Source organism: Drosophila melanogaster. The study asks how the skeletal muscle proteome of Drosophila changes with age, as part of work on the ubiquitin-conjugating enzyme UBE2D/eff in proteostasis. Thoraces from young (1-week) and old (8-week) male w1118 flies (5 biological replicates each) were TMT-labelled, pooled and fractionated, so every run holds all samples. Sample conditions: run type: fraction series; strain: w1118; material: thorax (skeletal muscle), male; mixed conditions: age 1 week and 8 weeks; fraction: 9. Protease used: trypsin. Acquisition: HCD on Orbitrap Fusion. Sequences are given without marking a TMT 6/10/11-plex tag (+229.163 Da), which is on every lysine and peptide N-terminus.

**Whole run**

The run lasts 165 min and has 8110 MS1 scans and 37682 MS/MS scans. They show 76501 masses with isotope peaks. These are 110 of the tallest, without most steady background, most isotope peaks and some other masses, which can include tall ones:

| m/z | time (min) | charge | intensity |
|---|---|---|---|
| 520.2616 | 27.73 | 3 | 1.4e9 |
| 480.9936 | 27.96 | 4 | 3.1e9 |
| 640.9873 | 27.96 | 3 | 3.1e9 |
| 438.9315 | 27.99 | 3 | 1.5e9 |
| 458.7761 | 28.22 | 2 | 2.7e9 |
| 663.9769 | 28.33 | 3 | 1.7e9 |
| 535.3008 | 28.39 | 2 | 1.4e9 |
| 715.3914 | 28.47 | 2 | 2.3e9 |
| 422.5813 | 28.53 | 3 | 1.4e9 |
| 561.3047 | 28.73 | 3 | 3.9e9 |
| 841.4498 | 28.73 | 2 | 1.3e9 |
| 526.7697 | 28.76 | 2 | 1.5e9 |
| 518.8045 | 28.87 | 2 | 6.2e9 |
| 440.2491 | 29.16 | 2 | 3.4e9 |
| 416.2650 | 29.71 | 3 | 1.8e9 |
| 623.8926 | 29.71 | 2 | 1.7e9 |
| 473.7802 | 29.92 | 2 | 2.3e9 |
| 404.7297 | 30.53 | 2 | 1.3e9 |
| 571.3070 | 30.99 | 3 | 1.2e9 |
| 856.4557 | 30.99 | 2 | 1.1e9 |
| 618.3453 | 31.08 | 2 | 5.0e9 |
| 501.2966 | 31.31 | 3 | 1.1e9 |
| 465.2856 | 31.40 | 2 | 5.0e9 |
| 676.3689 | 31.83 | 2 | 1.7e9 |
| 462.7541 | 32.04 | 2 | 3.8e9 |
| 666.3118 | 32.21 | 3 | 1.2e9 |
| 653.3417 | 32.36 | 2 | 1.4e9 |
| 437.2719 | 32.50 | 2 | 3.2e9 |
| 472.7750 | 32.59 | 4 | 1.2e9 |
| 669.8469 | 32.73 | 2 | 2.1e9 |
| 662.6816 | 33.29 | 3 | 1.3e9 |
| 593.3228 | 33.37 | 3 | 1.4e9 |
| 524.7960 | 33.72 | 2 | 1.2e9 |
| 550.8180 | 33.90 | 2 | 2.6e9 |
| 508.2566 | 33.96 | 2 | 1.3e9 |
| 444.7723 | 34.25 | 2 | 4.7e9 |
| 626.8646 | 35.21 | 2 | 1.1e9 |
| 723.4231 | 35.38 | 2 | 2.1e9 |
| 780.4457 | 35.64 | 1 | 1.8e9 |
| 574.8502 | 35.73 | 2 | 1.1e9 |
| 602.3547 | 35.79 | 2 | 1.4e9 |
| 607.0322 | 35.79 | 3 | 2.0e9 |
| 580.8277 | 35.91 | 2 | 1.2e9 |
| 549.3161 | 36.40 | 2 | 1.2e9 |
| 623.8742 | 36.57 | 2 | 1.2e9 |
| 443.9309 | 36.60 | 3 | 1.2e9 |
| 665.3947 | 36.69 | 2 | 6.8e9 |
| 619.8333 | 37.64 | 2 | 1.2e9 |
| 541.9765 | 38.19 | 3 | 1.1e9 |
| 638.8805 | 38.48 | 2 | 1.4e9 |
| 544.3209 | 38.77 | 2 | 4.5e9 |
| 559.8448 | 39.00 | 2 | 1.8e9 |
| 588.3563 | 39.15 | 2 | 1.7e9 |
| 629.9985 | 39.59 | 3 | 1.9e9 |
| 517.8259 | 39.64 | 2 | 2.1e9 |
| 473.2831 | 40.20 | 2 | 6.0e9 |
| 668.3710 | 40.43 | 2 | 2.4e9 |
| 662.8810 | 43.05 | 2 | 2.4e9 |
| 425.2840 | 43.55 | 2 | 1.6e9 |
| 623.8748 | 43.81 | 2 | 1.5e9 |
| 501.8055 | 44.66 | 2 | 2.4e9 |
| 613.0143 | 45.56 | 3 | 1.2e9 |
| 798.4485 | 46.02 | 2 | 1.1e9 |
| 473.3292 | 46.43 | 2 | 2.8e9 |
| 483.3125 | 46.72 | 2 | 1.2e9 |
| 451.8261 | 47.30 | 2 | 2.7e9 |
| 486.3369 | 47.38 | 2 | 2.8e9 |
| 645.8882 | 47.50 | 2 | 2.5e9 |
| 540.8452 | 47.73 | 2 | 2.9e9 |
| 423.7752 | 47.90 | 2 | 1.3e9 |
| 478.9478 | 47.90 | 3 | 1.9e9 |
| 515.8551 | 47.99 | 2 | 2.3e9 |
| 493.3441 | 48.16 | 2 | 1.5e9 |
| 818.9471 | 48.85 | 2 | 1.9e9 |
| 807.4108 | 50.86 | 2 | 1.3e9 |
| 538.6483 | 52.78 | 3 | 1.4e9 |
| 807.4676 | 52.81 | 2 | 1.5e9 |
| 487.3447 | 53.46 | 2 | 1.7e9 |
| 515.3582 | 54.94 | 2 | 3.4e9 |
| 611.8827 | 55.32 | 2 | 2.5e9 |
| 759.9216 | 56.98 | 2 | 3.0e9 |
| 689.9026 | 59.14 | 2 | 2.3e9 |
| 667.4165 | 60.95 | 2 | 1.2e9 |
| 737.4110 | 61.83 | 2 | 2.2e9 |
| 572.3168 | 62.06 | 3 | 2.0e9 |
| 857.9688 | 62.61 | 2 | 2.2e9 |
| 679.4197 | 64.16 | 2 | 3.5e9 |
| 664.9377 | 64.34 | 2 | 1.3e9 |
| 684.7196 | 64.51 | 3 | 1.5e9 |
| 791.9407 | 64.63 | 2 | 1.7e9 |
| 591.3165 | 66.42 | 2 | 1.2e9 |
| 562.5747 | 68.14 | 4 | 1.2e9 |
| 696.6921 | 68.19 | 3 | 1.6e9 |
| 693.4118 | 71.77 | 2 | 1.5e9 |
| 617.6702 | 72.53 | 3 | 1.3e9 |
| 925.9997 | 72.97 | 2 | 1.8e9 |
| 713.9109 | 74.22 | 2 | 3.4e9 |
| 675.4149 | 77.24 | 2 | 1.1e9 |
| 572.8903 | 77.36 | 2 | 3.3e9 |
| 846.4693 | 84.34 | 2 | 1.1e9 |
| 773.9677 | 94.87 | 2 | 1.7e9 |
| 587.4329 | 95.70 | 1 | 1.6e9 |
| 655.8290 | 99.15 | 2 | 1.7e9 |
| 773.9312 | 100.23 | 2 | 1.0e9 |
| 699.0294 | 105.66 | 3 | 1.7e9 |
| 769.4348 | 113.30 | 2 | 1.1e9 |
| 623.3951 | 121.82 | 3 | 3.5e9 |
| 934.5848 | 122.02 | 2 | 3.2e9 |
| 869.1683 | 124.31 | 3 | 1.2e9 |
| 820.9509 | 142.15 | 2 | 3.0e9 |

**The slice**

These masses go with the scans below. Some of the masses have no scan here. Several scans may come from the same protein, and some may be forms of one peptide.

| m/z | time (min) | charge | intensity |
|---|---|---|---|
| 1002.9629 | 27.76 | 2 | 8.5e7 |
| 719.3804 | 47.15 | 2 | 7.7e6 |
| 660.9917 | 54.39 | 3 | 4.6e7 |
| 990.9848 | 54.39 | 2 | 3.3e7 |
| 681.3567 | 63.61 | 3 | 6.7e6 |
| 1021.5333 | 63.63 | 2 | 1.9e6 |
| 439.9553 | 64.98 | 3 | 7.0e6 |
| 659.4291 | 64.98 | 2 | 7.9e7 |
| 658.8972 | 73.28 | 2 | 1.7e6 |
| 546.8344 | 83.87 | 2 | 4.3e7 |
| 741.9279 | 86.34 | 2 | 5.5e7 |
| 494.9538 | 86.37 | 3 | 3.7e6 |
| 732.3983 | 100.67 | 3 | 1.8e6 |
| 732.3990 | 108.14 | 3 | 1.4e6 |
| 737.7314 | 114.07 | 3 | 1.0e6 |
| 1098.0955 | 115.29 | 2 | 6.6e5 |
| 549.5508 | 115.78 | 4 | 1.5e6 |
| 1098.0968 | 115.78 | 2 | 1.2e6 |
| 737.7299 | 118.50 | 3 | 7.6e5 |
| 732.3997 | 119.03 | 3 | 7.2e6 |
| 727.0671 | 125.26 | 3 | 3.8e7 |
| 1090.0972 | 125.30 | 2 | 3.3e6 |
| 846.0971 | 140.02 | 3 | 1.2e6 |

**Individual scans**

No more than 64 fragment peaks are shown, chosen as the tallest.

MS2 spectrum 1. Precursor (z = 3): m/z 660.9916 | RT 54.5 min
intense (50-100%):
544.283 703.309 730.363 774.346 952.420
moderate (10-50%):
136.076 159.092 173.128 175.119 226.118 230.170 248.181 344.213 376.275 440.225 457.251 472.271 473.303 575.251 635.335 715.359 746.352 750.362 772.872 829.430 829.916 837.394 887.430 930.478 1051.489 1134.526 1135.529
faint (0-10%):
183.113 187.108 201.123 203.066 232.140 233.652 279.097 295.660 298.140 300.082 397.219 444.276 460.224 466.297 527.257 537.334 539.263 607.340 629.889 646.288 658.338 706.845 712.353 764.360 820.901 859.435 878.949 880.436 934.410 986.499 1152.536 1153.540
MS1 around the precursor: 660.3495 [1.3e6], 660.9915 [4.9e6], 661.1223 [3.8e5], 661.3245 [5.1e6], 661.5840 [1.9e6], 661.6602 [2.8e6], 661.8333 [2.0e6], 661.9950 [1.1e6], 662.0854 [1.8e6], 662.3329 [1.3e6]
Ion assignments:
y1 +R	175.119
y2 +G	232.140
y4 +PQ	457.251
y5 +S	544.283
y6 +W	730.363
y7 +V	829.430
y8 +T	930.478
b1 +N	344.213
b2 +Q	472.271
b3 +Y	635.335
b4 +D	750.362
b5 +S	837.394
b6 +D	952.420
b7 +V	1051.489
b8 +T	1152.536
y4-NH3	440.225
y5-NH3	527.257
y6-H2O	712.353
y13-H2O++	746.352
b6-H2O	934.410
b8-H2O	1134.526
a2	444.276
a3	607.340
internal VT-CO	173.128
internal VT-H2O	183.113
internal VT	201.123
internal DS	203.066
internal PQ	226.118
internal YD	279.097
immonium Y	136.076
immonium W	159.092
whole tag	230.170
b8-H2O iso1	1135.529
b8 iso1	1153.540
Best candidate: NQYDSDVTVWSPQGR
Confidence: 99%
Source protein: Proteasome subunit alpha type-1 (Prosalpha6, P12881)

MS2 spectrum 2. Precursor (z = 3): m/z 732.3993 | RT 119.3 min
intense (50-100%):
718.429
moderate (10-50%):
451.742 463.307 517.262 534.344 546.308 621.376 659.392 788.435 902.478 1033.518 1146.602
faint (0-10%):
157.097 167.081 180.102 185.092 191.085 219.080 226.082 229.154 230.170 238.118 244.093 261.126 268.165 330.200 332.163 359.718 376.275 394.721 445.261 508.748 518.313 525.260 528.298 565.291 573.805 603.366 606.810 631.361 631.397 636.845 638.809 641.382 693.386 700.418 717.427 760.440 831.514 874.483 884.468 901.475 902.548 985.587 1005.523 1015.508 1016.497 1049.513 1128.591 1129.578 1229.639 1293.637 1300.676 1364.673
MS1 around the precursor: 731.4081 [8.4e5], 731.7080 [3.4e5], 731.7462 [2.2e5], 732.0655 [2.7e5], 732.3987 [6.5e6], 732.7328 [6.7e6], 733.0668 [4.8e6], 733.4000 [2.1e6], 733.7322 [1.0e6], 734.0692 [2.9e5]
Ion assignments:
y1 +K	376.275
y2 +S	463.307
y3 +A	534.344
y4 +S	621.376
y5 +P	718.429
y5++	359.718
y6 +L	831.514
y7 +A	902.548
b2 +TN	445.261
b3 +T	546.308
b4 +I	659.392
b5 +E	788.435
b6 +N	902.478
b7 +M	1033.518
b8 +L	1146.602
b9 +M(+15.99)	1293.637
b10 +A	1364.673
y4-H2O	603.366
y5-H2O	700.418
y8-CH4SO	985.587
b3-H2O	528.298
b4-H2O	641.382
b6-H2O	884.468
b7-H2O	1015.508
b7-NH3	1016.497
b8-H2O	1128.591
b8-NH3	1129.578
b9-CH4SO	1229.639
b10-CH4SO	1300.676
a3	518.313
a4	631.397
a5	760.440
a6	874.483
a7	1005.523
internal PS-CO	157.097
internal PS-H2O	167.081
internal PS	185.092
internal M(+15.99)A-CO	191.085
internal M(+15.99)A	219.080
internal EN-H2O	226.082
internal EN	244.093
internal LM(+15.99)	261.126
internal LM(+15.99)A	332.163
whole tag	230.170
Best candidate: TNTIENMLM(+15.99)ALPSASK
Confidence: 99%
Source protein: IP18102p (CG17041, A2RVI0)

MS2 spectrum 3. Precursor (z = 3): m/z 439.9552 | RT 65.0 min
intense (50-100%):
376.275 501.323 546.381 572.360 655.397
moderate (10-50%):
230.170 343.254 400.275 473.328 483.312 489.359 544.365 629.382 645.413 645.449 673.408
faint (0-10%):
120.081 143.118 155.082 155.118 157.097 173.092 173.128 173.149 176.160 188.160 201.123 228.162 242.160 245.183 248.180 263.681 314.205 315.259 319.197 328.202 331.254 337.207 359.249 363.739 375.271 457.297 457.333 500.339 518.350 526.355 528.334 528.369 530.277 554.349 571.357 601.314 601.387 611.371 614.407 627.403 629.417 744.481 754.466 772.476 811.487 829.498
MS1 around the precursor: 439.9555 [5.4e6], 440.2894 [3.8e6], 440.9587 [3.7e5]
Ion assignments:
y1 +K	376.275
y2 +L	489.359
y2++	245.183
y3 +G	546.381
y4 +V	645.449
b1 +L	343.254
b2 +G	400.275
b3 +T	501.323
b4 +A	572.360
b5 +T	673.408
b6 +V	772.476
b7 +G	829.498
y1-NH3	359.249
y3-H2O	528.369
b3-H2O	483.312
b4-H2O	554.349
b5-H2O	655.397
b6-H2O	754.466
b7-H2O	811.487
a1	315.259
a3	473.328
a4	544.365
a5	645.413
a6	744.481
internal TA-H2O	155.082
internal VG	157.097
internal TA	173.092
internal TV-CO	173.128
internal TV	201.123
whole tag	230.170
Best candidate: LGTATVGLK
Confidence: 99%
Source protein: Proteasome subunit alpha type-1 (Prosalpha6, P12881)

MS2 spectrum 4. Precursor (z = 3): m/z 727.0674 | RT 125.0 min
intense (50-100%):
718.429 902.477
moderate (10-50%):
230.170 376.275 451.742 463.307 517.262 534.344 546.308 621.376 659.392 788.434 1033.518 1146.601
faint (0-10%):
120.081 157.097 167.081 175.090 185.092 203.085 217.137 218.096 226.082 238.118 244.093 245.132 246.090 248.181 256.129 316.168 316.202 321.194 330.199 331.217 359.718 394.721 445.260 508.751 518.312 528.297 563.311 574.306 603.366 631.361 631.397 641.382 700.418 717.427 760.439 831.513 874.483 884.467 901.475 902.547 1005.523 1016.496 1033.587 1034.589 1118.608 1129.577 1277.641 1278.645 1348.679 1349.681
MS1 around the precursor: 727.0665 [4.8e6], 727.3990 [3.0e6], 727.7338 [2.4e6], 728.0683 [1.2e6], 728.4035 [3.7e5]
Relative to scan 2, the neutral mass is about 16.00 Da lighter. Shared peaks include scan 2's y1, y2, y3, y4, y5, y5++, y6 and y7. Shifted by that mass: that scan's b9 to 1277.641, b10 to 1348.679.
Ion assignments:
y1 +K	376.275
y2 +S	463.307
y3 +A	534.344
y4 +S	621.376
y5 +P	718.429
y5++	359.718
y6 +L	831.513
y7 +A	902.547
y8 +M	1033.587
b1 +T	331.217
b2 +N	445.260
b3 +T	546.308
b4 +I	659.392
b5 +E	788.434
b6 +N	902.477
b7 +M	1033.518
b8 +L	1146.601
b9 +M	1277.641
b10 +A	1348.679
y4-H2O	603.366
y5-H2O	700.418
b3-H2O	528.297
b4-H2O	641.382
b6-H2O	884.467
b7-NH3	1016.496
b8-NH3	1129.577
a3	518.312
a4	631.397
a5	760.439
a6	874.483
a7	1005.523
a8	1118.608
internal PS-CO	157.097
internal PS-H2O	167.081
internal MA-CO	175.090
internal PS	185.092
internal MA	203.085
internal ML-CO	217.137
internal NM-CO	218.096
internal EN-H2O	226.082
internal PSA-H2O	238.118
internal EN	244.093
internal ML	245.132
internal NM	246.090
internal PSA	256.129
internal LMA	316.168
whole tag	230.170
y8 iso1	1034.589
b9 iso1	1278.645
b10 iso1	1349.681
Best candidate: TNTIENMLMALPSASK
Confidence: 99%
Source protein: IP18102p (CG17041, A2RVI0)

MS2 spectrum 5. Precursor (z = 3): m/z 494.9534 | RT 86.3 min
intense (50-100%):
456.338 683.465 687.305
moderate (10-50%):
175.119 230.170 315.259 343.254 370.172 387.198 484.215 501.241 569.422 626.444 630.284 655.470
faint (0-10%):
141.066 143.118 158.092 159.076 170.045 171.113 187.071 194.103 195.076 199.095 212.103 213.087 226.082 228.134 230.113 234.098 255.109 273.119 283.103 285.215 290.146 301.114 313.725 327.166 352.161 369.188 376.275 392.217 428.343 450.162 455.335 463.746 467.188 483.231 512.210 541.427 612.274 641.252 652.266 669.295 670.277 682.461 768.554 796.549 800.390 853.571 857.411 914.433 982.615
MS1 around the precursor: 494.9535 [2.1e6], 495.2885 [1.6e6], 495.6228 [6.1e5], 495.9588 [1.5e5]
Ion assignments:
y1 +R	175.119
y2 +D	290.146
y3 +P	387.198
y3++	194.103
y4 +N	501.241
y5 +E	630.284
y6 +G	687.305
y7 +L	800.390
y8 +G	857.411
y9 +G	914.433
b1 +L	343.254
b2 +L	456.338
b3 +L	569.422
b4 +G	626.444
b5 +G	683.465
b6 +L	796.549
b7 +G	853.571
b8 +E	982.615
y1-NH3	158.092
y2-NH3	273.119
y3-H2O	369.188
y3-NH3	370.172
y4-H2O	483.231
y4-NH3	484.215
y5-H2O	612.274
y6-H2O	669.295
y6-NH3	670.277
a1	315.259
a2	428.343
a3	541.427
a5	655.470
a6	768.554
internal LG-CO	143.118
internal GE-CO	159.076
internal LG	171.113
internal GE	187.071
internal NP	212.103
internal PD	213.087
internal LGG	228.134
internal GEN-H2O	283.103
internal GEN	301.114
whole tag	230.170
Best candidate: LLLGGLGENPDR
Confidence: 99%
Source protein: GTP cyclohydrolase 1 (Pu, P48596)

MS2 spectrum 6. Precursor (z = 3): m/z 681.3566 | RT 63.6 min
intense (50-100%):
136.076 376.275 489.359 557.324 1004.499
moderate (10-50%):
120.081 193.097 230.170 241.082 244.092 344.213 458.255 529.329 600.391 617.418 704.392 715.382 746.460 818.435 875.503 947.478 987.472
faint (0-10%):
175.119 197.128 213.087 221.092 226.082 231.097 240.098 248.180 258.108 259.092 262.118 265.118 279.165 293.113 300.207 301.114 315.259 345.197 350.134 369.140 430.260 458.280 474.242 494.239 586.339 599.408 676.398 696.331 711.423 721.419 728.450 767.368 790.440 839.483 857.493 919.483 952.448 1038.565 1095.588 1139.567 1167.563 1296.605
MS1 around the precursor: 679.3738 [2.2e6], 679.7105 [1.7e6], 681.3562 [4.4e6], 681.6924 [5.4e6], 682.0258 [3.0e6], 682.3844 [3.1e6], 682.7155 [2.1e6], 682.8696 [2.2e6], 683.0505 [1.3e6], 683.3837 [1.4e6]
Ion assignments:
y1 +K	376.275
y2 +L	489.359
y3 +Q	617.418
y4 +E	746.460
y5 +E	875.503
y6 +Y	1038.565
y7 +G	1095.588
b1 +N	344.213
b2 +N	458.255
b3 +V	557.324
b4 +F	704.392
b5 +N	818.435
b6 +E	947.478
b7 +G	1004.499
b8 +Y	1167.563
b9 +E	1296.605
y3-H2O	599.408
y3-NH3	600.391
y4-H2O	728.450
y5-H2O	857.493
b7-NH3	987.472
a2	430.260
a3	529.329
a4	676.398
a5	790.440
a6	919.483
a8	1139.567
internal GY-CO	193.097
internal GY	221.092
internal NE-H2O	226.082
internal EE-CO	231.097
internal EQ-H2O	240.098
internal EE-H2O	241.082
internal NE	244.092
internal EQ	258.108
internal EE	259.092
internal FN	262.118
internal YE-CO	265.118
internal YE	293.113
internal NEG	301.114
internal EGY	350.134
immonium F	120.081
immonium Y	136.076
whole tag	230.170
Best candidate: NNVFNEGYEEQLK
Confidence: 99%
Source protein: DnaJ homolog subfamily C member 21 (BcDNA:GH03108, Q9W0X8)

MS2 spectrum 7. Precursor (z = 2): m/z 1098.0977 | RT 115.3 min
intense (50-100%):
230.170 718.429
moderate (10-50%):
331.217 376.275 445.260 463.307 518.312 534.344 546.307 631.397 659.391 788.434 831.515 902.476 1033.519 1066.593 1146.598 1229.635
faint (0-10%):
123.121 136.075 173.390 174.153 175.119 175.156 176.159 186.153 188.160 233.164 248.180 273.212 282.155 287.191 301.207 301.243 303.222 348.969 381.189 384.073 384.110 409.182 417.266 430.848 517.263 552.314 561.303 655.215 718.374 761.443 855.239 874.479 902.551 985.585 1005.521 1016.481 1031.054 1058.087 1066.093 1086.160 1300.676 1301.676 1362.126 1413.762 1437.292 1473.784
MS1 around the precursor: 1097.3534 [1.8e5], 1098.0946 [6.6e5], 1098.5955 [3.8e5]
The same neutral mass as scan 2, in a different charge state, but 4 min earlier. The peaks in common include scan 2's b7, b8, y1, y2, y3, y5, y6 and y7.
Ion assignments:
y1 +K	376.275
y2 +S	463.307
y3 +A	534.344
y5 +PS	718.429
y6 +L	831.515
y7 +A	902.551
b1 +T	331.217
b2 +N	445.260
b3 +T	546.307
b4 +I	659.391
b5 +E	788.434
b6 +N	902.476
b7 +M	1033.519
b8 +L	1146.598
y8-CH4SO	985.585
b7-NH3	1016.481
b9-CH4SO	1229.635
b10-CH4SO	1300.676
b11-CH4SO	1413.762
a1	303.222
a2	417.266
a3	518.312
a4	631.397
a6	874.479
a7	1005.521
prec-CH4SO++	1066.093
whole tag	230.170
b10-CH4SO iso1	1301.676
Best candidate: TNTIENMLM(+15.99)ALPSASK
Confidence: 99%
Source protein: IP18102p (CG17041, A2RVI0)

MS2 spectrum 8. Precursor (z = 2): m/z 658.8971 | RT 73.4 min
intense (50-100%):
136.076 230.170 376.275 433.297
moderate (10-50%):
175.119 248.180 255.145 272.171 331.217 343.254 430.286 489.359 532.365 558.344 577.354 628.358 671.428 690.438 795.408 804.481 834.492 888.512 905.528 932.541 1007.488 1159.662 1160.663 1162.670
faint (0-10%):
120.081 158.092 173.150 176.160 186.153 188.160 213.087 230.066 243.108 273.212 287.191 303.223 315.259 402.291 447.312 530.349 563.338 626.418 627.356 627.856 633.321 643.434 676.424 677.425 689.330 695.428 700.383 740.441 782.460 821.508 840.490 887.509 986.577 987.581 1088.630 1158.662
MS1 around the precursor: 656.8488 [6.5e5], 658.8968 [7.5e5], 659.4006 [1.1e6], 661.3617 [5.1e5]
Ion assignments:
y1 +R	175.119
y2 +P	272.171
y5 +NQL	627.356
y6 +I	740.441
y7 +F	887.509
y8 +V	986.577
b1 +T	331.217
b2 +V	430.286
b3 +F	577.354
b4 +I	690.438
b5 +N	804.481
b6 +Q	932.541
y1-NH3	158.092
y2-NH3	255.145
a1	303.223
a2	402.291
immonium F	120.081
whole tag	230.170
y7 iso1	888.512
Best candidate: TVFINQLPR
Confidence: 99%
Source protein: Nicotinic acetylcholine receptor alpha 3 subunit (nAChRalpha3, O18394)

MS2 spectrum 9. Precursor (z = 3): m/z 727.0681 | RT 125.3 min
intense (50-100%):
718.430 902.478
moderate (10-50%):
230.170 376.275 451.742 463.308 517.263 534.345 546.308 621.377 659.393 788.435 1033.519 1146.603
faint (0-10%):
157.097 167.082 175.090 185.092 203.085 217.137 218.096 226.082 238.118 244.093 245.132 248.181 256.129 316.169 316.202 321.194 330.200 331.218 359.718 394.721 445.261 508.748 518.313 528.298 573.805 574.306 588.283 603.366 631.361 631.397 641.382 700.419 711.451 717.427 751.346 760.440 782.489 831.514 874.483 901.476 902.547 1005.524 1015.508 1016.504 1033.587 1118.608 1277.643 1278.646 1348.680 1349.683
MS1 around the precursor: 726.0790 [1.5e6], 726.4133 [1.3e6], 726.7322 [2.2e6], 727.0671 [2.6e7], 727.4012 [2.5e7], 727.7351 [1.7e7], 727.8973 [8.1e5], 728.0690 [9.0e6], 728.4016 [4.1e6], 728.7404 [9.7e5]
Same precursor as scan 4 and at about the same time. Recurring here: scan 4's y2, y3, y4, y5, y5++, y6, y7 and y8.
Ion assignments:
y1 +K	376.275
y2 +S	463.308
y3 +A	534.345
y4 +S	621.377
y5 +P	718.430
y5++	359.718
y6 +L	831.514
y7 +A	902.547
y8 +M	1033.587
b1 +T	331.218
b2 +N	445.261
b3 +T	546.308
b4 +I	659.393
b5 +E	788.435
b6 +N	902.478
b7 +M	1033.519
b8 +L	1146.603
b9 +M	1277.643
b10 +A	1348.680
y4-H2O	603.366
y5-H2O	700.419
b3-H2O	528.298
b4-H2O	641.382
b7-H2O	1015.508
a3	518.313
a4	631.397
a5	760.440
a6	874.483
a7	1005.524
a8	1118.608
internal PS-CO	157.097
internal PS-H2O	167.082
internal MA-CO	175.090
internal PS	185.092
internal MA	203.085
internal ML-CO	217.137
internal EN-H2O	226.082
internal PSA-H2O	238.118
internal EN	244.093
internal ML	245.132
internal PSA	256.129
internal LMA	316.169
whole tag	230.170
b7-H2O iso1	1016.504
b9 iso1	1278.646
b10 iso1	1349.683
Best candidate: TNTIENMLMALPSASK
Confidence: 99%
Source protein: IP18102p (CG17041, A2RVI0)

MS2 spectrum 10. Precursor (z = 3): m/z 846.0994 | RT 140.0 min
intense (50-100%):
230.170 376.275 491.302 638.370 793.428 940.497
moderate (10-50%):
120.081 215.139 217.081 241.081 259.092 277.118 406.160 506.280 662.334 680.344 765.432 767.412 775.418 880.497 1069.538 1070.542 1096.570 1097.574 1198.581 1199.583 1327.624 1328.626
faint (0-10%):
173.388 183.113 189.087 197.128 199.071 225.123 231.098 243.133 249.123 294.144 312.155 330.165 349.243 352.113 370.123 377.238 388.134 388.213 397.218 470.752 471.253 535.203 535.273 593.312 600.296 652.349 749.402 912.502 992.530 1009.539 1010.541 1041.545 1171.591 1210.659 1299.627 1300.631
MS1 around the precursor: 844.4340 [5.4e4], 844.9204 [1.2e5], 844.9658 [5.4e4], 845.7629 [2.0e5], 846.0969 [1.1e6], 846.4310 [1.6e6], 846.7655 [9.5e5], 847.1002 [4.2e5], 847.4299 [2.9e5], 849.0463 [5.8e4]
Ion assignments:
y1 +K	376.275
y2 +D	491.302
y3 +F	638.370
y4 +E	767.412
y5 +L	880.497
y6 +E	1009.539
y7 +S	1096.570
b1 +F	377.238
b2 +E	506.280
b3 +S	593.312
b4 +S	680.344
b5 +L	793.428
b6 +F	940.497
b7 +E	1069.538
b8 +E	1198.581
b9 +E	1327.624
y4-H2O	749.402
b4-H2O	662.334
b5-H2O	775.418
a1	349.243
a4	652.349
a5	765.432
a6	912.502
a7	1041.545
a9	1299.627
internal ES-CO	189.087
internal ES-H2O	199.071
internal EI-CO	215.139
internal ES	217.081
internal EI-H2O	225.123
internal EE-CO	231.098
internal EE-H2O	241.081
internal EI	243.133
internal FE-CO	249.123
internal EE	259.092
internal FE	277.118
internal EIS-H2O	312.155
internal EIS	330.165
internal EEE-H2O	370.123
internal EEE	388.134
internal FEE	406.160
internal FEEE	535.203
immonium F	120.081
whole tag	230.170
y6 iso1	1010.541
b7 iso1	1070.542
y7 iso1	1097.574
b8 iso1	1199.583
b9 iso1	1328.626
Best candidate: FESSLFEEEISELEFDK
Confidence: 99%
Source protein: ORF (ORF, Q8I7Q1)

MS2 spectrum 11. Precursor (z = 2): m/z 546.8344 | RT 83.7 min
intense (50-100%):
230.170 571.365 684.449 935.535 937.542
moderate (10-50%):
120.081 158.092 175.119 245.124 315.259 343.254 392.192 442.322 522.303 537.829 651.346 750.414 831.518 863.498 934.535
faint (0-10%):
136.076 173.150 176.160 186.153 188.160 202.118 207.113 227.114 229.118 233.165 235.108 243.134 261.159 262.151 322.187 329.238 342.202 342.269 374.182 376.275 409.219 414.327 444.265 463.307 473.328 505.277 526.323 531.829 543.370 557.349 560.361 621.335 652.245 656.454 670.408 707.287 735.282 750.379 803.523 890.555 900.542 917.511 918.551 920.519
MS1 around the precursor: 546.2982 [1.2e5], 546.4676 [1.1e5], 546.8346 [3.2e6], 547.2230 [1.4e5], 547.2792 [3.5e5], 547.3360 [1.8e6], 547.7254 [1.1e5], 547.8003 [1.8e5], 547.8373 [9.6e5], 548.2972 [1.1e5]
Ion assignments:
y1 +R	175.119
y2 +S	262.151
y3 +F	409.219
y4 +I	522.303
y5 +E	651.346
y6 +V	750.414
b1 +I	343.254
b2 +V	442.322
b3 +E	571.365
b4 +I	684.449
b5 +F	831.518
b6 +S	918.551
y1-NH3	158.092
y2-NH3	245.124
y3-NH3	392.192
y4-NH3	505.277
b6-H2O	900.542
a1	315.259
a2	414.327
a3	543.370
a4	656.454
a5	803.523
a6	890.555
prec-H2O++	537.829
internal FS-CO	207.113
internal VE	229.118
internal IF-CO	233.165
internal FS	235.108
internal EI	243.134
internal IF	261.159
internal VEI	342.202
immonium F	120.081
whole tag	230.170
Best candidate: IVEIFSR
Confidence: 99%
Source protein: GTP cyclohydrolase 1 (Pu, P48596)

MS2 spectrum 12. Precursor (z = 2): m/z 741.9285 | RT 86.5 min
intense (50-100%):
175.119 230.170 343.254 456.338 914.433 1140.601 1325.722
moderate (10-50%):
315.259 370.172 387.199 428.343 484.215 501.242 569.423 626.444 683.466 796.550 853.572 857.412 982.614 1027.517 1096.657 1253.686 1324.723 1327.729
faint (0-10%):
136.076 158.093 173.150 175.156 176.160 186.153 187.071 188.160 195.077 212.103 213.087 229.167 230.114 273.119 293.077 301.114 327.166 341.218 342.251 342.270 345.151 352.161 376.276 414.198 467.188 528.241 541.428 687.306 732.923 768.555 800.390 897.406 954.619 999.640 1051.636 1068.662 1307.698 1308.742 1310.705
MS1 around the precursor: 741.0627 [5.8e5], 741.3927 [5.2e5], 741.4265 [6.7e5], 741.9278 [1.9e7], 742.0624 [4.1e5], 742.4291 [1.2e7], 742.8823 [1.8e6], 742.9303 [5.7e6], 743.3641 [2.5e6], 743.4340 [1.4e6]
The same neutral mass as scan 5, in a different charge state and at about the same time. Recurring here: scan 5's b8, y1, y3, y4, y6, y7, y8 and y9.
Ion assignments:
y1 +R	175.119
y3 +PD	387.199
y4 +N	501.242
y6 +GE	687.306
y7 +L	800.390
y8 +G	857.412
y9 +G	914.433
y10 +L	1027.517
y11 +L	1140.601
b1 +L	343.254
b2 +L	456.338
b3 +L	569.423
b4 +G	626.444
b5 +G	683.466
b6 +L	796.550
b7 +G	853.572
b8 +E	982.614
b9 +N	1096.657
b11 +PD	1308.742
y1-NH3	158.093
y2-NH3	273.119
y3-NH3	370.172
y4-NH3	484.215
y9-NH3	897.406
a1	315.259
a2	428.343
a3	541.428
a6	768.555
a8	954.619
a9	1068.662
prec-H2O++	732.923
internal GE	187.071
internal NP	212.103
internal PD	213.087
internal GEN	301.114
internal LLGG	341.218
internal LGEN	414.198
whole tag	230.170
Best candidate: LLLGGLGENPDR
Confidence: 99%
Source protein: GTP cyclohydrolase 1 (Pu, P48596)

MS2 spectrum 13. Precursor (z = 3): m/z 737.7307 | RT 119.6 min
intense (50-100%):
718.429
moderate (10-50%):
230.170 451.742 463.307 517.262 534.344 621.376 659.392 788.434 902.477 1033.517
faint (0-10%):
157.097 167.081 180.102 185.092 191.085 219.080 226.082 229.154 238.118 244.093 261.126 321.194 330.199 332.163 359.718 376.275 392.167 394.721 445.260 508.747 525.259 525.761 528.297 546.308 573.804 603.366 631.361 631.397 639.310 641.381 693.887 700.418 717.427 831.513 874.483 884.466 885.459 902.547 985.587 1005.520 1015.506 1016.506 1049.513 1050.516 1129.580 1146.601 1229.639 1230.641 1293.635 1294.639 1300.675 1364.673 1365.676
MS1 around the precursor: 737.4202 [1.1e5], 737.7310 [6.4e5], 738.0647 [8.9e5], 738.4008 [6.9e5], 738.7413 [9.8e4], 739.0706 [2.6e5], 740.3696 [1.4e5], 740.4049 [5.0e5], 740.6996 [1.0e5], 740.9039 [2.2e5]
Relative to scan 7, this peptide measures about 15.99 Da heavier. The peaks in common include that scan's b5, b6, y1, y2, y3, y5, y6 and y7. Moved by the same mass: scan 7's b7 to 1049.513.
Ion assignments:
y1 +K	376.275
y2 +S	463.307
y3 +A	534.344
y4 +S	621.376
y5 +P	718.429
y5++	359.718
y6 +L	831.513
y7 +A	902.547
b2 +TN	445.260
b3 +T	546.308
b4 +I	659.392
b5 +E	788.434
b6 +N	902.477
b7 +M(+15.99)	1049.513
y4-H2O	603.366
y5-H2O	700.418
y8-CH4SO	985.587
b3-H2O	528.297
b4-H2O	641.381
b6-H2O	884.466
a4	631.397
a6	874.483
internal PS-CO	157.097
internal PS-H2O	167.081
internal PS	185.092
internal M(+15.99)A-CO	191.085
internal M(+15.99)A	219.080
internal EN-H2O	226.082
internal EN	244.093
internal M(+15.99)L	261.126
internal LM(+15.99)A	332.163
whole tag	230.170
b7 iso1	1050.516
Best candidate: TNTIENM(+15.99)LM(+15.99)ALPSASK
Confidence: 99%
Source protein: IP18102p (CG17041, A2RVI0)

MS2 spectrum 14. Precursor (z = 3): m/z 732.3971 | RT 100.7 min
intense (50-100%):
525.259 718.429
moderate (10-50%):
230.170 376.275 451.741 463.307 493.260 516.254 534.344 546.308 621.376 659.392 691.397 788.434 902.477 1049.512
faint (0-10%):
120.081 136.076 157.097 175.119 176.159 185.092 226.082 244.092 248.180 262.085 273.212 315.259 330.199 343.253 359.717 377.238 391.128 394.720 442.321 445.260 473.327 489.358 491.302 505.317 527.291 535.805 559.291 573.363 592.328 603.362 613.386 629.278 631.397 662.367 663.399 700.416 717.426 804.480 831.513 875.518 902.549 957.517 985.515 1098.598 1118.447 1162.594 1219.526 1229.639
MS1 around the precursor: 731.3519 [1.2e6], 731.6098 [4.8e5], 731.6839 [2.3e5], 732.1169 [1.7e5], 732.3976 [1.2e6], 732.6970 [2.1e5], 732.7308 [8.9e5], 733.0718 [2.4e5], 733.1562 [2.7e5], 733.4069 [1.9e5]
Same precursor as scan 2, but 19 min earlier. A modification may sit on another residue here, which would move the fragments between the two sites. Shared peaks include that scan's y1, y2, y3, y4, y5, y5++, y6 and y7.
Ion assignments:
y1 +K	376.275
y2 +S	463.307
y3 +A	534.344
y4 +S	621.376
y5 +P	718.429
y5++	359.717
y6 +L	831.513
y7 +A	902.549
b2 +TN	445.260
b3 +T	546.308
b4 +I	659.392
b5 +E	788.434
b6 +N	902.477
b7 +M(+15.99)	1049.512
b8 +L	1162.594
y4-H2O	603.362
y5-H2O	700.416
b7-CH4SO	985.515
b8-CH4SO	1098.598
b9-CH4SO	1229.639
a4	631.397
internal PS-CO	157.097
internal PS	185.092
internal EN-H2O	226.082
internal EN	244.092
internal NM(+15.99)	262.085
internal ENM(+15.99)	391.128
whole tag	230.170
Best candidate: TNTIENM(+15.99)LMALPSASK
Confidence: 99%
Source protein: IP18102p (CG17041, A2RVI0)

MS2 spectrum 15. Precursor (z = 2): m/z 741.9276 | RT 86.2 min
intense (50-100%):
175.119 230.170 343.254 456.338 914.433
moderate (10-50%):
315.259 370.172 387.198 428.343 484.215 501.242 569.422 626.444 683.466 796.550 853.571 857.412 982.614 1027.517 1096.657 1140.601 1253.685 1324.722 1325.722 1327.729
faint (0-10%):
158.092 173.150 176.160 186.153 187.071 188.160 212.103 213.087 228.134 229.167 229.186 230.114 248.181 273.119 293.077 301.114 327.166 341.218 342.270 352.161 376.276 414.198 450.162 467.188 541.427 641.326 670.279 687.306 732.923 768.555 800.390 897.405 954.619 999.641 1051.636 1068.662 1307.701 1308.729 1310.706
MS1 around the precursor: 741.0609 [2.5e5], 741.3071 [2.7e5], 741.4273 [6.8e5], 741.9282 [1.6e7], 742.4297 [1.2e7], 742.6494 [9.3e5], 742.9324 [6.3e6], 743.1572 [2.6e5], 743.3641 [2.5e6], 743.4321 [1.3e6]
The same precursor as scan 12 and at about the same time. Recurring here: that scan's y3, y4, y6, y7, y8, y9, y10 and y11.
Ion assignments:
y1 +R	175.119
y3 +PD	387.198
y4 +N	501.242
y6 +GE	687.306
y7 +L	800.390
y8 +G	857.412
y9 +G	914.433
y10 +L	1027.517
y11 +L	1140.601
b1 +L	343.254
b2 +L	456.338
b3 +L	569.422
b4 +G	626.444
b5 +G	683.466
b6 +L	796.550
b7 +G	853.571
b8 +E	982.614
b9 +N	1096.657
b11 +PD	1308.729
y1-NH3	158.092
y2-NH3	273.119
y3-NH3	370.172
y4-NH3	484.215
y6-NH3	670.279
y9-NH3	897.405
a1	315.259
a2	428.343
a3	541.427
a6	768.555
a8	954.619
a9	1068.662
prec-H2O++	732.923
internal GE	187.071
internal NP	212.103
internal PD	213.087
internal LGG	228.134
internal GEN	301.114
internal LLGG	341.218
internal LGEN	414.198
whole tag	230.170
Best candidate: LLLGGLGENPDR
Confidence: 99%
Source protein: GTP cyclohydrolase 1 (Pu, P48596)

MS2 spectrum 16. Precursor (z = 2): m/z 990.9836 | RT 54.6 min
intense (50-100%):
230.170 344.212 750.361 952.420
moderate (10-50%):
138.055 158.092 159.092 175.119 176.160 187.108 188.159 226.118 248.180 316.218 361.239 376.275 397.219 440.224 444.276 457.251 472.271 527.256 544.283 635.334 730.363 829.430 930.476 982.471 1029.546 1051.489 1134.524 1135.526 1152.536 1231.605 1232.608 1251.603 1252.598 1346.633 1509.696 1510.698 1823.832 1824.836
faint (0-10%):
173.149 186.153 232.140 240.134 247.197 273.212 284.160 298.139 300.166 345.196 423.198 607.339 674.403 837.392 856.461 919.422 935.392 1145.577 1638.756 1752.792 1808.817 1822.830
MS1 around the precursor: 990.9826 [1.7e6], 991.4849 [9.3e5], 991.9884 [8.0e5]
The same neutral mass as scan 1, at another charge and at about the same time. Recurring here: scan 1's b8, y1, y2, y4, y5, y6, y7 and y8.
Ion assignments:
y1 +R	175.119
y2 +G	232.140
y4 +PQ	457.251
y5 +S	544.283
y6 +W	730.363
y7 +V	829.430
y8 +T	930.476
y9 +V	1029.546
y11 +SD	1231.605
y12 +D	1346.633
y13 +Y	1509.696
b1 +N	344.212
b2 +Q	472.271
b3 +Y	635.334
b4 +D	750.361
b5 +S	837.392
b6 +D	952.420
b7 +V	1051.489
b8 +T	1152.536
b9 +V	1251.603
y1-NH3	158.092
y4-NH3	440.224
y5-NH3	527.256
b6-NH3	935.392
b8-H2O	1134.524
a1	316.218
a2	444.276
a3	607.339
prec-NH3++	982.471
internal PQ	226.118
immonium W	159.092
whole tag	230.170
b8-H2O iso1	1135.526
y11 iso1	1232.608
b9 iso1	1252.598
y13 iso1	1510.698
Best candidate: NQYDSDVTVWSPQGR
Confidence: 99%
Source protein: Proteasome subunit alpha type-1 (Prosalpha6, P12881)

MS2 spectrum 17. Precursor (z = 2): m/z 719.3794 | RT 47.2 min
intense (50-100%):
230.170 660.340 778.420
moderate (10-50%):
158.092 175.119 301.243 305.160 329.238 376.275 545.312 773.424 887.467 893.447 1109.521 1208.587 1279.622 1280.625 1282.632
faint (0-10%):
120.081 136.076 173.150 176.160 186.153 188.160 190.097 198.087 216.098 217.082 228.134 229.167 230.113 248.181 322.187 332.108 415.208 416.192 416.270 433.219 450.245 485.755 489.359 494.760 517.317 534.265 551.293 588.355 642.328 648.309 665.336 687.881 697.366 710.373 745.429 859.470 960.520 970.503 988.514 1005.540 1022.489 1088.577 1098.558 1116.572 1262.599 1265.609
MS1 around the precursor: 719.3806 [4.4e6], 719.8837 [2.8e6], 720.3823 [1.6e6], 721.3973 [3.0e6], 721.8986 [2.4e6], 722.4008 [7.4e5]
Ion assignments:
y1 +R	175.119
y2 +F	322.187
y3 +Q	450.245
y4 +T	551.293
y5 +N	665.336
y6 +L	778.420
y7 +D	893.447
y8 +E	1022.489
y9 +S	1109.521
b1 +V	329.238
b2 +S	416.270
b3 +E	545.312
b4 +D	660.340
b5 +L	773.424
b6 +N	887.467
b7 +T	988.514
b8 +Q	1116.572
y1-NH3	158.092
y2-NH3	305.160
y3-NH3	433.219
y4-NH3	534.265
y5-NH3	648.309
b4-H2O	642.328
b7-H2O	970.503
b8-H2O	1098.558
a1	301.243
a3	517.317
a5	745.429
a6	859.470
a7	960.520
a8	1088.577
prec-H2O++	710.373
internal NT-H2O	198.087
internal NT	216.098
internal SE	217.082
internal LN	228.134
internal TQ	230.113
internal SED	332.108
immonium F	120.081
whole tag	230.170
Best candidate: VSEDLNTQFR
Confidence: 99%
Source protein: Cullin-5 (Cul5, Q9VAQ0)

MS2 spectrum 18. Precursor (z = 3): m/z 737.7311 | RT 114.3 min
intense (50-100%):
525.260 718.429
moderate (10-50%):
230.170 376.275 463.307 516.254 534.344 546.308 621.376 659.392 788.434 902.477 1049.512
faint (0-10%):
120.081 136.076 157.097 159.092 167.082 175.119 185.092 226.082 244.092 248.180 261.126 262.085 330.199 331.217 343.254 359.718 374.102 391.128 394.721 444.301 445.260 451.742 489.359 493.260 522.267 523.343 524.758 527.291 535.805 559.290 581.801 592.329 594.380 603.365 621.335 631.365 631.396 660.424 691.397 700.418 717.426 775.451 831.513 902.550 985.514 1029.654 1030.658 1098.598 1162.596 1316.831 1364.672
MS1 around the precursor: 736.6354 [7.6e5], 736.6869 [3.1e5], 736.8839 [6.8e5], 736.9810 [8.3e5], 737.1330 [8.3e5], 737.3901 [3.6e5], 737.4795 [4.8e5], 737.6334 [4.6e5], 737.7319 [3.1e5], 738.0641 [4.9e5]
Same precursor as scan 13, but 5 min earlier. The peaks in common include that scan's y1, y2, y3, y4, y5, y5++, y6 and y7.
Ion assignments:
y1 +K	376.275
y2 +S	463.307
y3 +A	534.344
y4 +S	621.376
y5 +P	718.429
y5++	359.718
y6 +L	831.513
y7 +A	902.550
b1 +T	331.217
b2 +N	445.260
b3 +T	546.308
b4 +I	659.392
b5 +E	788.434
b6 +N	902.477
b7 +M(+15.99)	1049.512
b8 +L	1162.596
y4-H2O	603.365
y5-H2O	700.418
b7-CH4SO	985.514
b8-CH4SO	1098.598
a4	631.396
internal PS-CO	157.097
internal PS-H2O	167.082
internal PS	185.092
internal EN-H2O	226.082
internal EN	244.092
internal M(+15.99)L	261.126
internal NM(+15.99)	262.085
internal ENM(+15.99)	391.128
whole tag	230.170
Best candidate: TNTIENM(+15.99)LM(+15.99)ALPSASK
Confidence: 99%
Source protein: IP18102p (CG17041, A2RVI0)

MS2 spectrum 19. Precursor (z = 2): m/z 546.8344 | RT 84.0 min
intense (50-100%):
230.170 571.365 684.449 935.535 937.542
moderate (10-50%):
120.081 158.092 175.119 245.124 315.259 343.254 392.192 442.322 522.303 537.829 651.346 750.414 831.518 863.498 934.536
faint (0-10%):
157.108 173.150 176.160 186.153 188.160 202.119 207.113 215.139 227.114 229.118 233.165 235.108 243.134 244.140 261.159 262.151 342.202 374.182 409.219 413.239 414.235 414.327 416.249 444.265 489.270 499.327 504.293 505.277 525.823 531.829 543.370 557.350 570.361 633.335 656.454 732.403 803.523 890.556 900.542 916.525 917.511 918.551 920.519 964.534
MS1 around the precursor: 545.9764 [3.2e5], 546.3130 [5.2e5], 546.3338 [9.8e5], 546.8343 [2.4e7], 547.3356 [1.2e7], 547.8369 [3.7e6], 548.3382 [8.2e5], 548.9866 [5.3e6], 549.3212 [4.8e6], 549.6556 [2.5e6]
Same precursor as scan 11 and at about the same time. Recurring here: scan 11's b5, b6, y1, y2, y3, y4, y5 and y6.
Ion assignments:
y1 +R	175.119
y2 +S	262.151
y3 +F	409.219
y4 +I	522.303
y5 +E	651.346
y6 +V	750.414
b1 +I	343.254
b2 +V	442.322
b3 +E	571.365
b4 +I	684.449
b5 +F	831.518
b6 +S	918.551
y1-H2O	157.108
y1-NH3	158.092
y2-H2O	244.140
y2-NH3	245.124
y3-NH3	392.192
y4-H2O	504.293
y4-NH3	505.277
y5-H2O	633.335
y6-H2O	732.403
b6-H2O	900.542
a1	315.259
a2	414.327
a3	543.370
a4	656.454
a5	803.523
a6	890.556
prec-H2O++	537.829
internal FS-CO	207.113
internal EI-CO	215.139
internal VE	229.118
internal IF-CO	233.165
internal FS	235.108
internal EI	243.134
internal IF	261.159
internal VEI	342.202
internal VEIF	489.270
immonium F	120.081
whole tag	230.170
Best candidate: IVEIFSR
Confidence: 99%
Source protein: GTP cyclohydrolase 1 (Pu, P48596)

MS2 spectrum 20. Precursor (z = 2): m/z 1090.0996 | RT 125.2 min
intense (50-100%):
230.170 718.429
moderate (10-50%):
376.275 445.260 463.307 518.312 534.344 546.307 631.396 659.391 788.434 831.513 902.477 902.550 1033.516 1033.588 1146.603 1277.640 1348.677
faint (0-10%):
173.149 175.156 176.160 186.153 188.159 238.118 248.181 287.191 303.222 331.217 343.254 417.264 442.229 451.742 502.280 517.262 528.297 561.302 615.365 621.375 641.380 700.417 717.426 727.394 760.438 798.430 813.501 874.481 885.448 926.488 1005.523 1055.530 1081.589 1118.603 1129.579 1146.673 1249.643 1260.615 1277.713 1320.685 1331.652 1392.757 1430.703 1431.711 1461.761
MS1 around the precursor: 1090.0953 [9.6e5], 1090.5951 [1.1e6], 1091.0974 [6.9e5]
The same neutral mass as scan 9, at another charge and at about the same time. The peaks in common include scan 9's y1, y2, y3, y4, y5, y6, y7 and y8.
Ion assignments:
y1 +K	376.275
y2 +S	463.307
y3 +A	534.344
y4 +S	621.375
y5 +P	718.429
y6 +L	831.513
y7 +A	902.550
y8 +M	1033.588
y9 +L	1146.673
y10 +M	1277.713
b1 +T	331.217
b2 +N	445.260
b3 +T	546.307
b4 +I	659.391
b5 +E	788.434
b6 +N	902.477
b7 +M	1033.516
b8 +L	1146.603
b9 +M	1277.640
b10 +A	1348.677
b11 +L	1461.761
y5-H2O	700.417
y6-H2O	813.501
b3-H2O	528.297
b4-H2O	641.380
b6-NH3	885.448
b8-NH3	1129.579
b9-NH3	1260.615
b10-NH3	1331.652
a1	303.222
a2	417.264
a3	518.312
a4	631.396
a5	760.438
a6	874.481
a7	1005.523
a8	1118.603
a9	1249.643
a10	1320.685
prec-NH3++	1081.589
whole tag	230.170
Best candidate: TNTIENMLMALPSASK
Confidence: 99%
Source protein: IP18102p (CG17041, A2RVI0)

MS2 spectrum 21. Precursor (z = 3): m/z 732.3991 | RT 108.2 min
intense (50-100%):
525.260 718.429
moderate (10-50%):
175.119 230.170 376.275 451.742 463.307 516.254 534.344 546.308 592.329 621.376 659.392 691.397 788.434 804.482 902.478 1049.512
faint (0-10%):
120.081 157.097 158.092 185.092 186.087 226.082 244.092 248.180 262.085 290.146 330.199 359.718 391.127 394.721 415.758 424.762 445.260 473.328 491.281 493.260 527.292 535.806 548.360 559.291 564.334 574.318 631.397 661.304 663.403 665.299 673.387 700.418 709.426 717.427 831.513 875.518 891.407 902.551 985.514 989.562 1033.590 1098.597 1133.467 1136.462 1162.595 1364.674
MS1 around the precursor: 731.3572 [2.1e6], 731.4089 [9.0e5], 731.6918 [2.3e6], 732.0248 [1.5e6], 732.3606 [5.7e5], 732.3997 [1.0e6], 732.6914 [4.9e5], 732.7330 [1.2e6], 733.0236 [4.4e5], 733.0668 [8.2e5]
The same precursor as scan 2, but 11 min earlier. A modification may sit on another residue here, which would move the fragments between the two sites. Shared peaks include that scan's y1, y2, y3, y4, y5, y5++, y6 and y7.
Ion assignments:
y1 +K	376.275
y2 +S	463.307
y3 +A	534.344
y4 +S	621.376
y5 +P	718.429
y5++	359.718
y6 +L	831.513
y7 +A	902.551
y8 +M	1033.590
b2 +TN	445.260
b3 +T	546.308
b4 +I	659.392
b5 +E	788.434
b6 +N	902.478
b7 +M(+15.99)	1049.512
b8 +L	1162.595
b10 +MA	1364.674
y5-H2O	700.418
b7-CH4SO	985.514
b8-CH4SO	1098.597
a4	631.397
internal PS-CO	157.097
internal PS	185.092
internal EN-H2O	226.082
internal EN	244.092
internal NM(+15.99)	262.085
internal ENM(+15.99)	391.127
whole tag	230.170
Best candidate: TNTIENM(+15.99)LMALPSASK
Confidence: 99%
Source protein: IP18102p (CG17041, A2RVI0)

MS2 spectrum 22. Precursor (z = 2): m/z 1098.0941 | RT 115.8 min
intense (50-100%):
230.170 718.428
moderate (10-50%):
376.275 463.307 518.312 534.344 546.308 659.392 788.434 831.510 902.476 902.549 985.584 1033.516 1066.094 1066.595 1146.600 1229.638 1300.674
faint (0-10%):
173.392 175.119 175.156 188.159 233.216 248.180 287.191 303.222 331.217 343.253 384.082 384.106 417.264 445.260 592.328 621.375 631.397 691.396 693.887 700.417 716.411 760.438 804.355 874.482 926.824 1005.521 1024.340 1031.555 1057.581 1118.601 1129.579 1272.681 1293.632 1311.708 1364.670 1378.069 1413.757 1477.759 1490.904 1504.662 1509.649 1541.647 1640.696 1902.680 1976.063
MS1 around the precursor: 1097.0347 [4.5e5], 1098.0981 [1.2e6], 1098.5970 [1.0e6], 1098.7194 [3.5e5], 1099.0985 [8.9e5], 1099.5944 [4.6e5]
Same neutral mass as scan 21, in a different charge state, but 8 min later. A modification may sit on another residue here, which would move the fragments between the two sites. The peaks in common include scan 21's b10, y1, y2, y3, y4, y5, y6 and y7.
Ion assignments:
y1 +K	376.275
y2 +S	463.307
y3 +A	534.344
y4 +S	621.375
y5 +P	718.428
y6 +L	831.510
y7 +A	902.549
b1 +T	331.217
b2 +N	445.260
b3 +T	546.308
b4 +I	659.392
b5 +E	788.434
b6 +N	902.476
b7 +M	1033.516
b8 +L	1146.600
b9 +M(+15.99)	1293.632
b10 +A	1364.670
b11 +L	1477.759
y5-H2O	700.417
y8-CH4SO	985.584
b8-NH3	1129.579
b9-CH4SO	1229.638
b10-CH4SO	1300.674
b11-CH4SO	1413.757
a1	303.222
a2	417.264
a3	518.312
a4	631.397
a5	760.438
a6	874.482
a7	1005.521
a8	1118.601
prec-CH4SO++	1066.094
whole tag	230.170
prec-CH4SO++ iso1	1066.595
Best candidate: TNTIENMLM(+15.99)ALPSASK
Confidence: 99%
Source protein: IP18102p (CG17041, A2RVI0)

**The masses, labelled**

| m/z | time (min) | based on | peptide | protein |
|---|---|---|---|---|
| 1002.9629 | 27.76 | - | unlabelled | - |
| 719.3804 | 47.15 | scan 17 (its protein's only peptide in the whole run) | VSEDLNTQFR | Cul5 (rests on one peptide) |
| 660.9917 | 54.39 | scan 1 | NQYDSDVTVWSPQGR | Prosalpha6 |
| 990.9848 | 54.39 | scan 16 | NQYDSDVTVWSPQGR | Prosalpha6 |
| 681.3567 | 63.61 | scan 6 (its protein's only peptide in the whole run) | NNVFNEGYEEQLK | DnaJ homolog subfamily C member 21 (Q9W0X8) (rests on one peptide) |
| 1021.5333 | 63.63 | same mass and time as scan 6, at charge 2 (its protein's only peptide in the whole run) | NNVFNEGYEEQLK | DnaJ homolog subfamily C member 21 (Q9W0X8) (rests on one peptide) |
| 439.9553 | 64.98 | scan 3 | LGTATVGLK | Prosalpha6 |
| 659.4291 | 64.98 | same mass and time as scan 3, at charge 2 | LGTATVGLK | Prosalpha6 |
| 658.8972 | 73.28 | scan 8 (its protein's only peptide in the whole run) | TVFINQLPR | nAChRalpha3 (rests on one peptide) |
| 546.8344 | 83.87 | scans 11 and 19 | IVEIFSR | Pu |
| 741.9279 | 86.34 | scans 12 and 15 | LLLGGLGENPDR | Pu |
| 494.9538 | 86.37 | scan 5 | LLLGGLGENPDR | Pu |
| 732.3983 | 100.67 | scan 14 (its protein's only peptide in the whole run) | TNTIENM(+15.99)LMALPSASK | IP18102p (A2RVI0) (rests on one peptide) |
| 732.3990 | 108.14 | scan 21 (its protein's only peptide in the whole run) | TNTIENM(+15.99)LMALPSASK | IP18102p (A2RVI0) (rests on one peptide) |
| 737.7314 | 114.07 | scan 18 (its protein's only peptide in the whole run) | TNTIENM(+15.99)LM(+15.99)ALPSASK | IP18102p (A2RVI0) (rests on one peptide) |
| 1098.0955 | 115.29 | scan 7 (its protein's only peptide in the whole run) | TNTIENMLM(+15.99)ALPSASK | IP18102p (A2RVI0) (rests on one peptide) |
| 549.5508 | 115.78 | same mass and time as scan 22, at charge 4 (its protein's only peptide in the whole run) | TNTIENMLM(+15.99)ALPSASK | IP18102p (A2RVI0) (rests on one peptide) |
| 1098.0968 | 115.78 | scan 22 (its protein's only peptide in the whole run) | TNTIENMLM(+15.99)ALPSASK | IP18102p (A2RVI0) (rests on one peptide) |
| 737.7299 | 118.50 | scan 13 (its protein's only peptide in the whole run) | TNTIENM(+15.99)LM(+15.99)ALPSASK | IP18102p (A2RVI0) (rests on one peptide) |
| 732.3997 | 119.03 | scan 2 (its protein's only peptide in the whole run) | TNTIENMLM(+15.99)ALPSASK | IP18102p (A2RVI0) (rests on one peptide) |
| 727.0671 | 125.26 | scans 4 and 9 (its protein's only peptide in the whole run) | TNTIENMLMALPSASK | IP18102p (A2RVI0) (rests on one peptide) |
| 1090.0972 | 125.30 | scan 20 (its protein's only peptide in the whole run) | TNTIENMLMALPSASK | IP18102p (A2RVI0) (rests on one peptide) |
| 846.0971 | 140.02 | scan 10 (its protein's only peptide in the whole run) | FESSLFEEEISELEFDK | ORF (rests on one peptide) |

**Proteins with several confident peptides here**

- Scans 1, 3 and 16: 2 peptides of Proteasome subunit alpha type-1 (Prosalpha6, P12881). These scans cover residues 4-18 and 31-39 of its 279 residues.
- Scans 5, 11, 12, 15 and 19: 2 peptides of GTP cyclohydrolase 1 (Pu, P48596). These scans cover residues 150-161 and 244-250 of its 324 residues.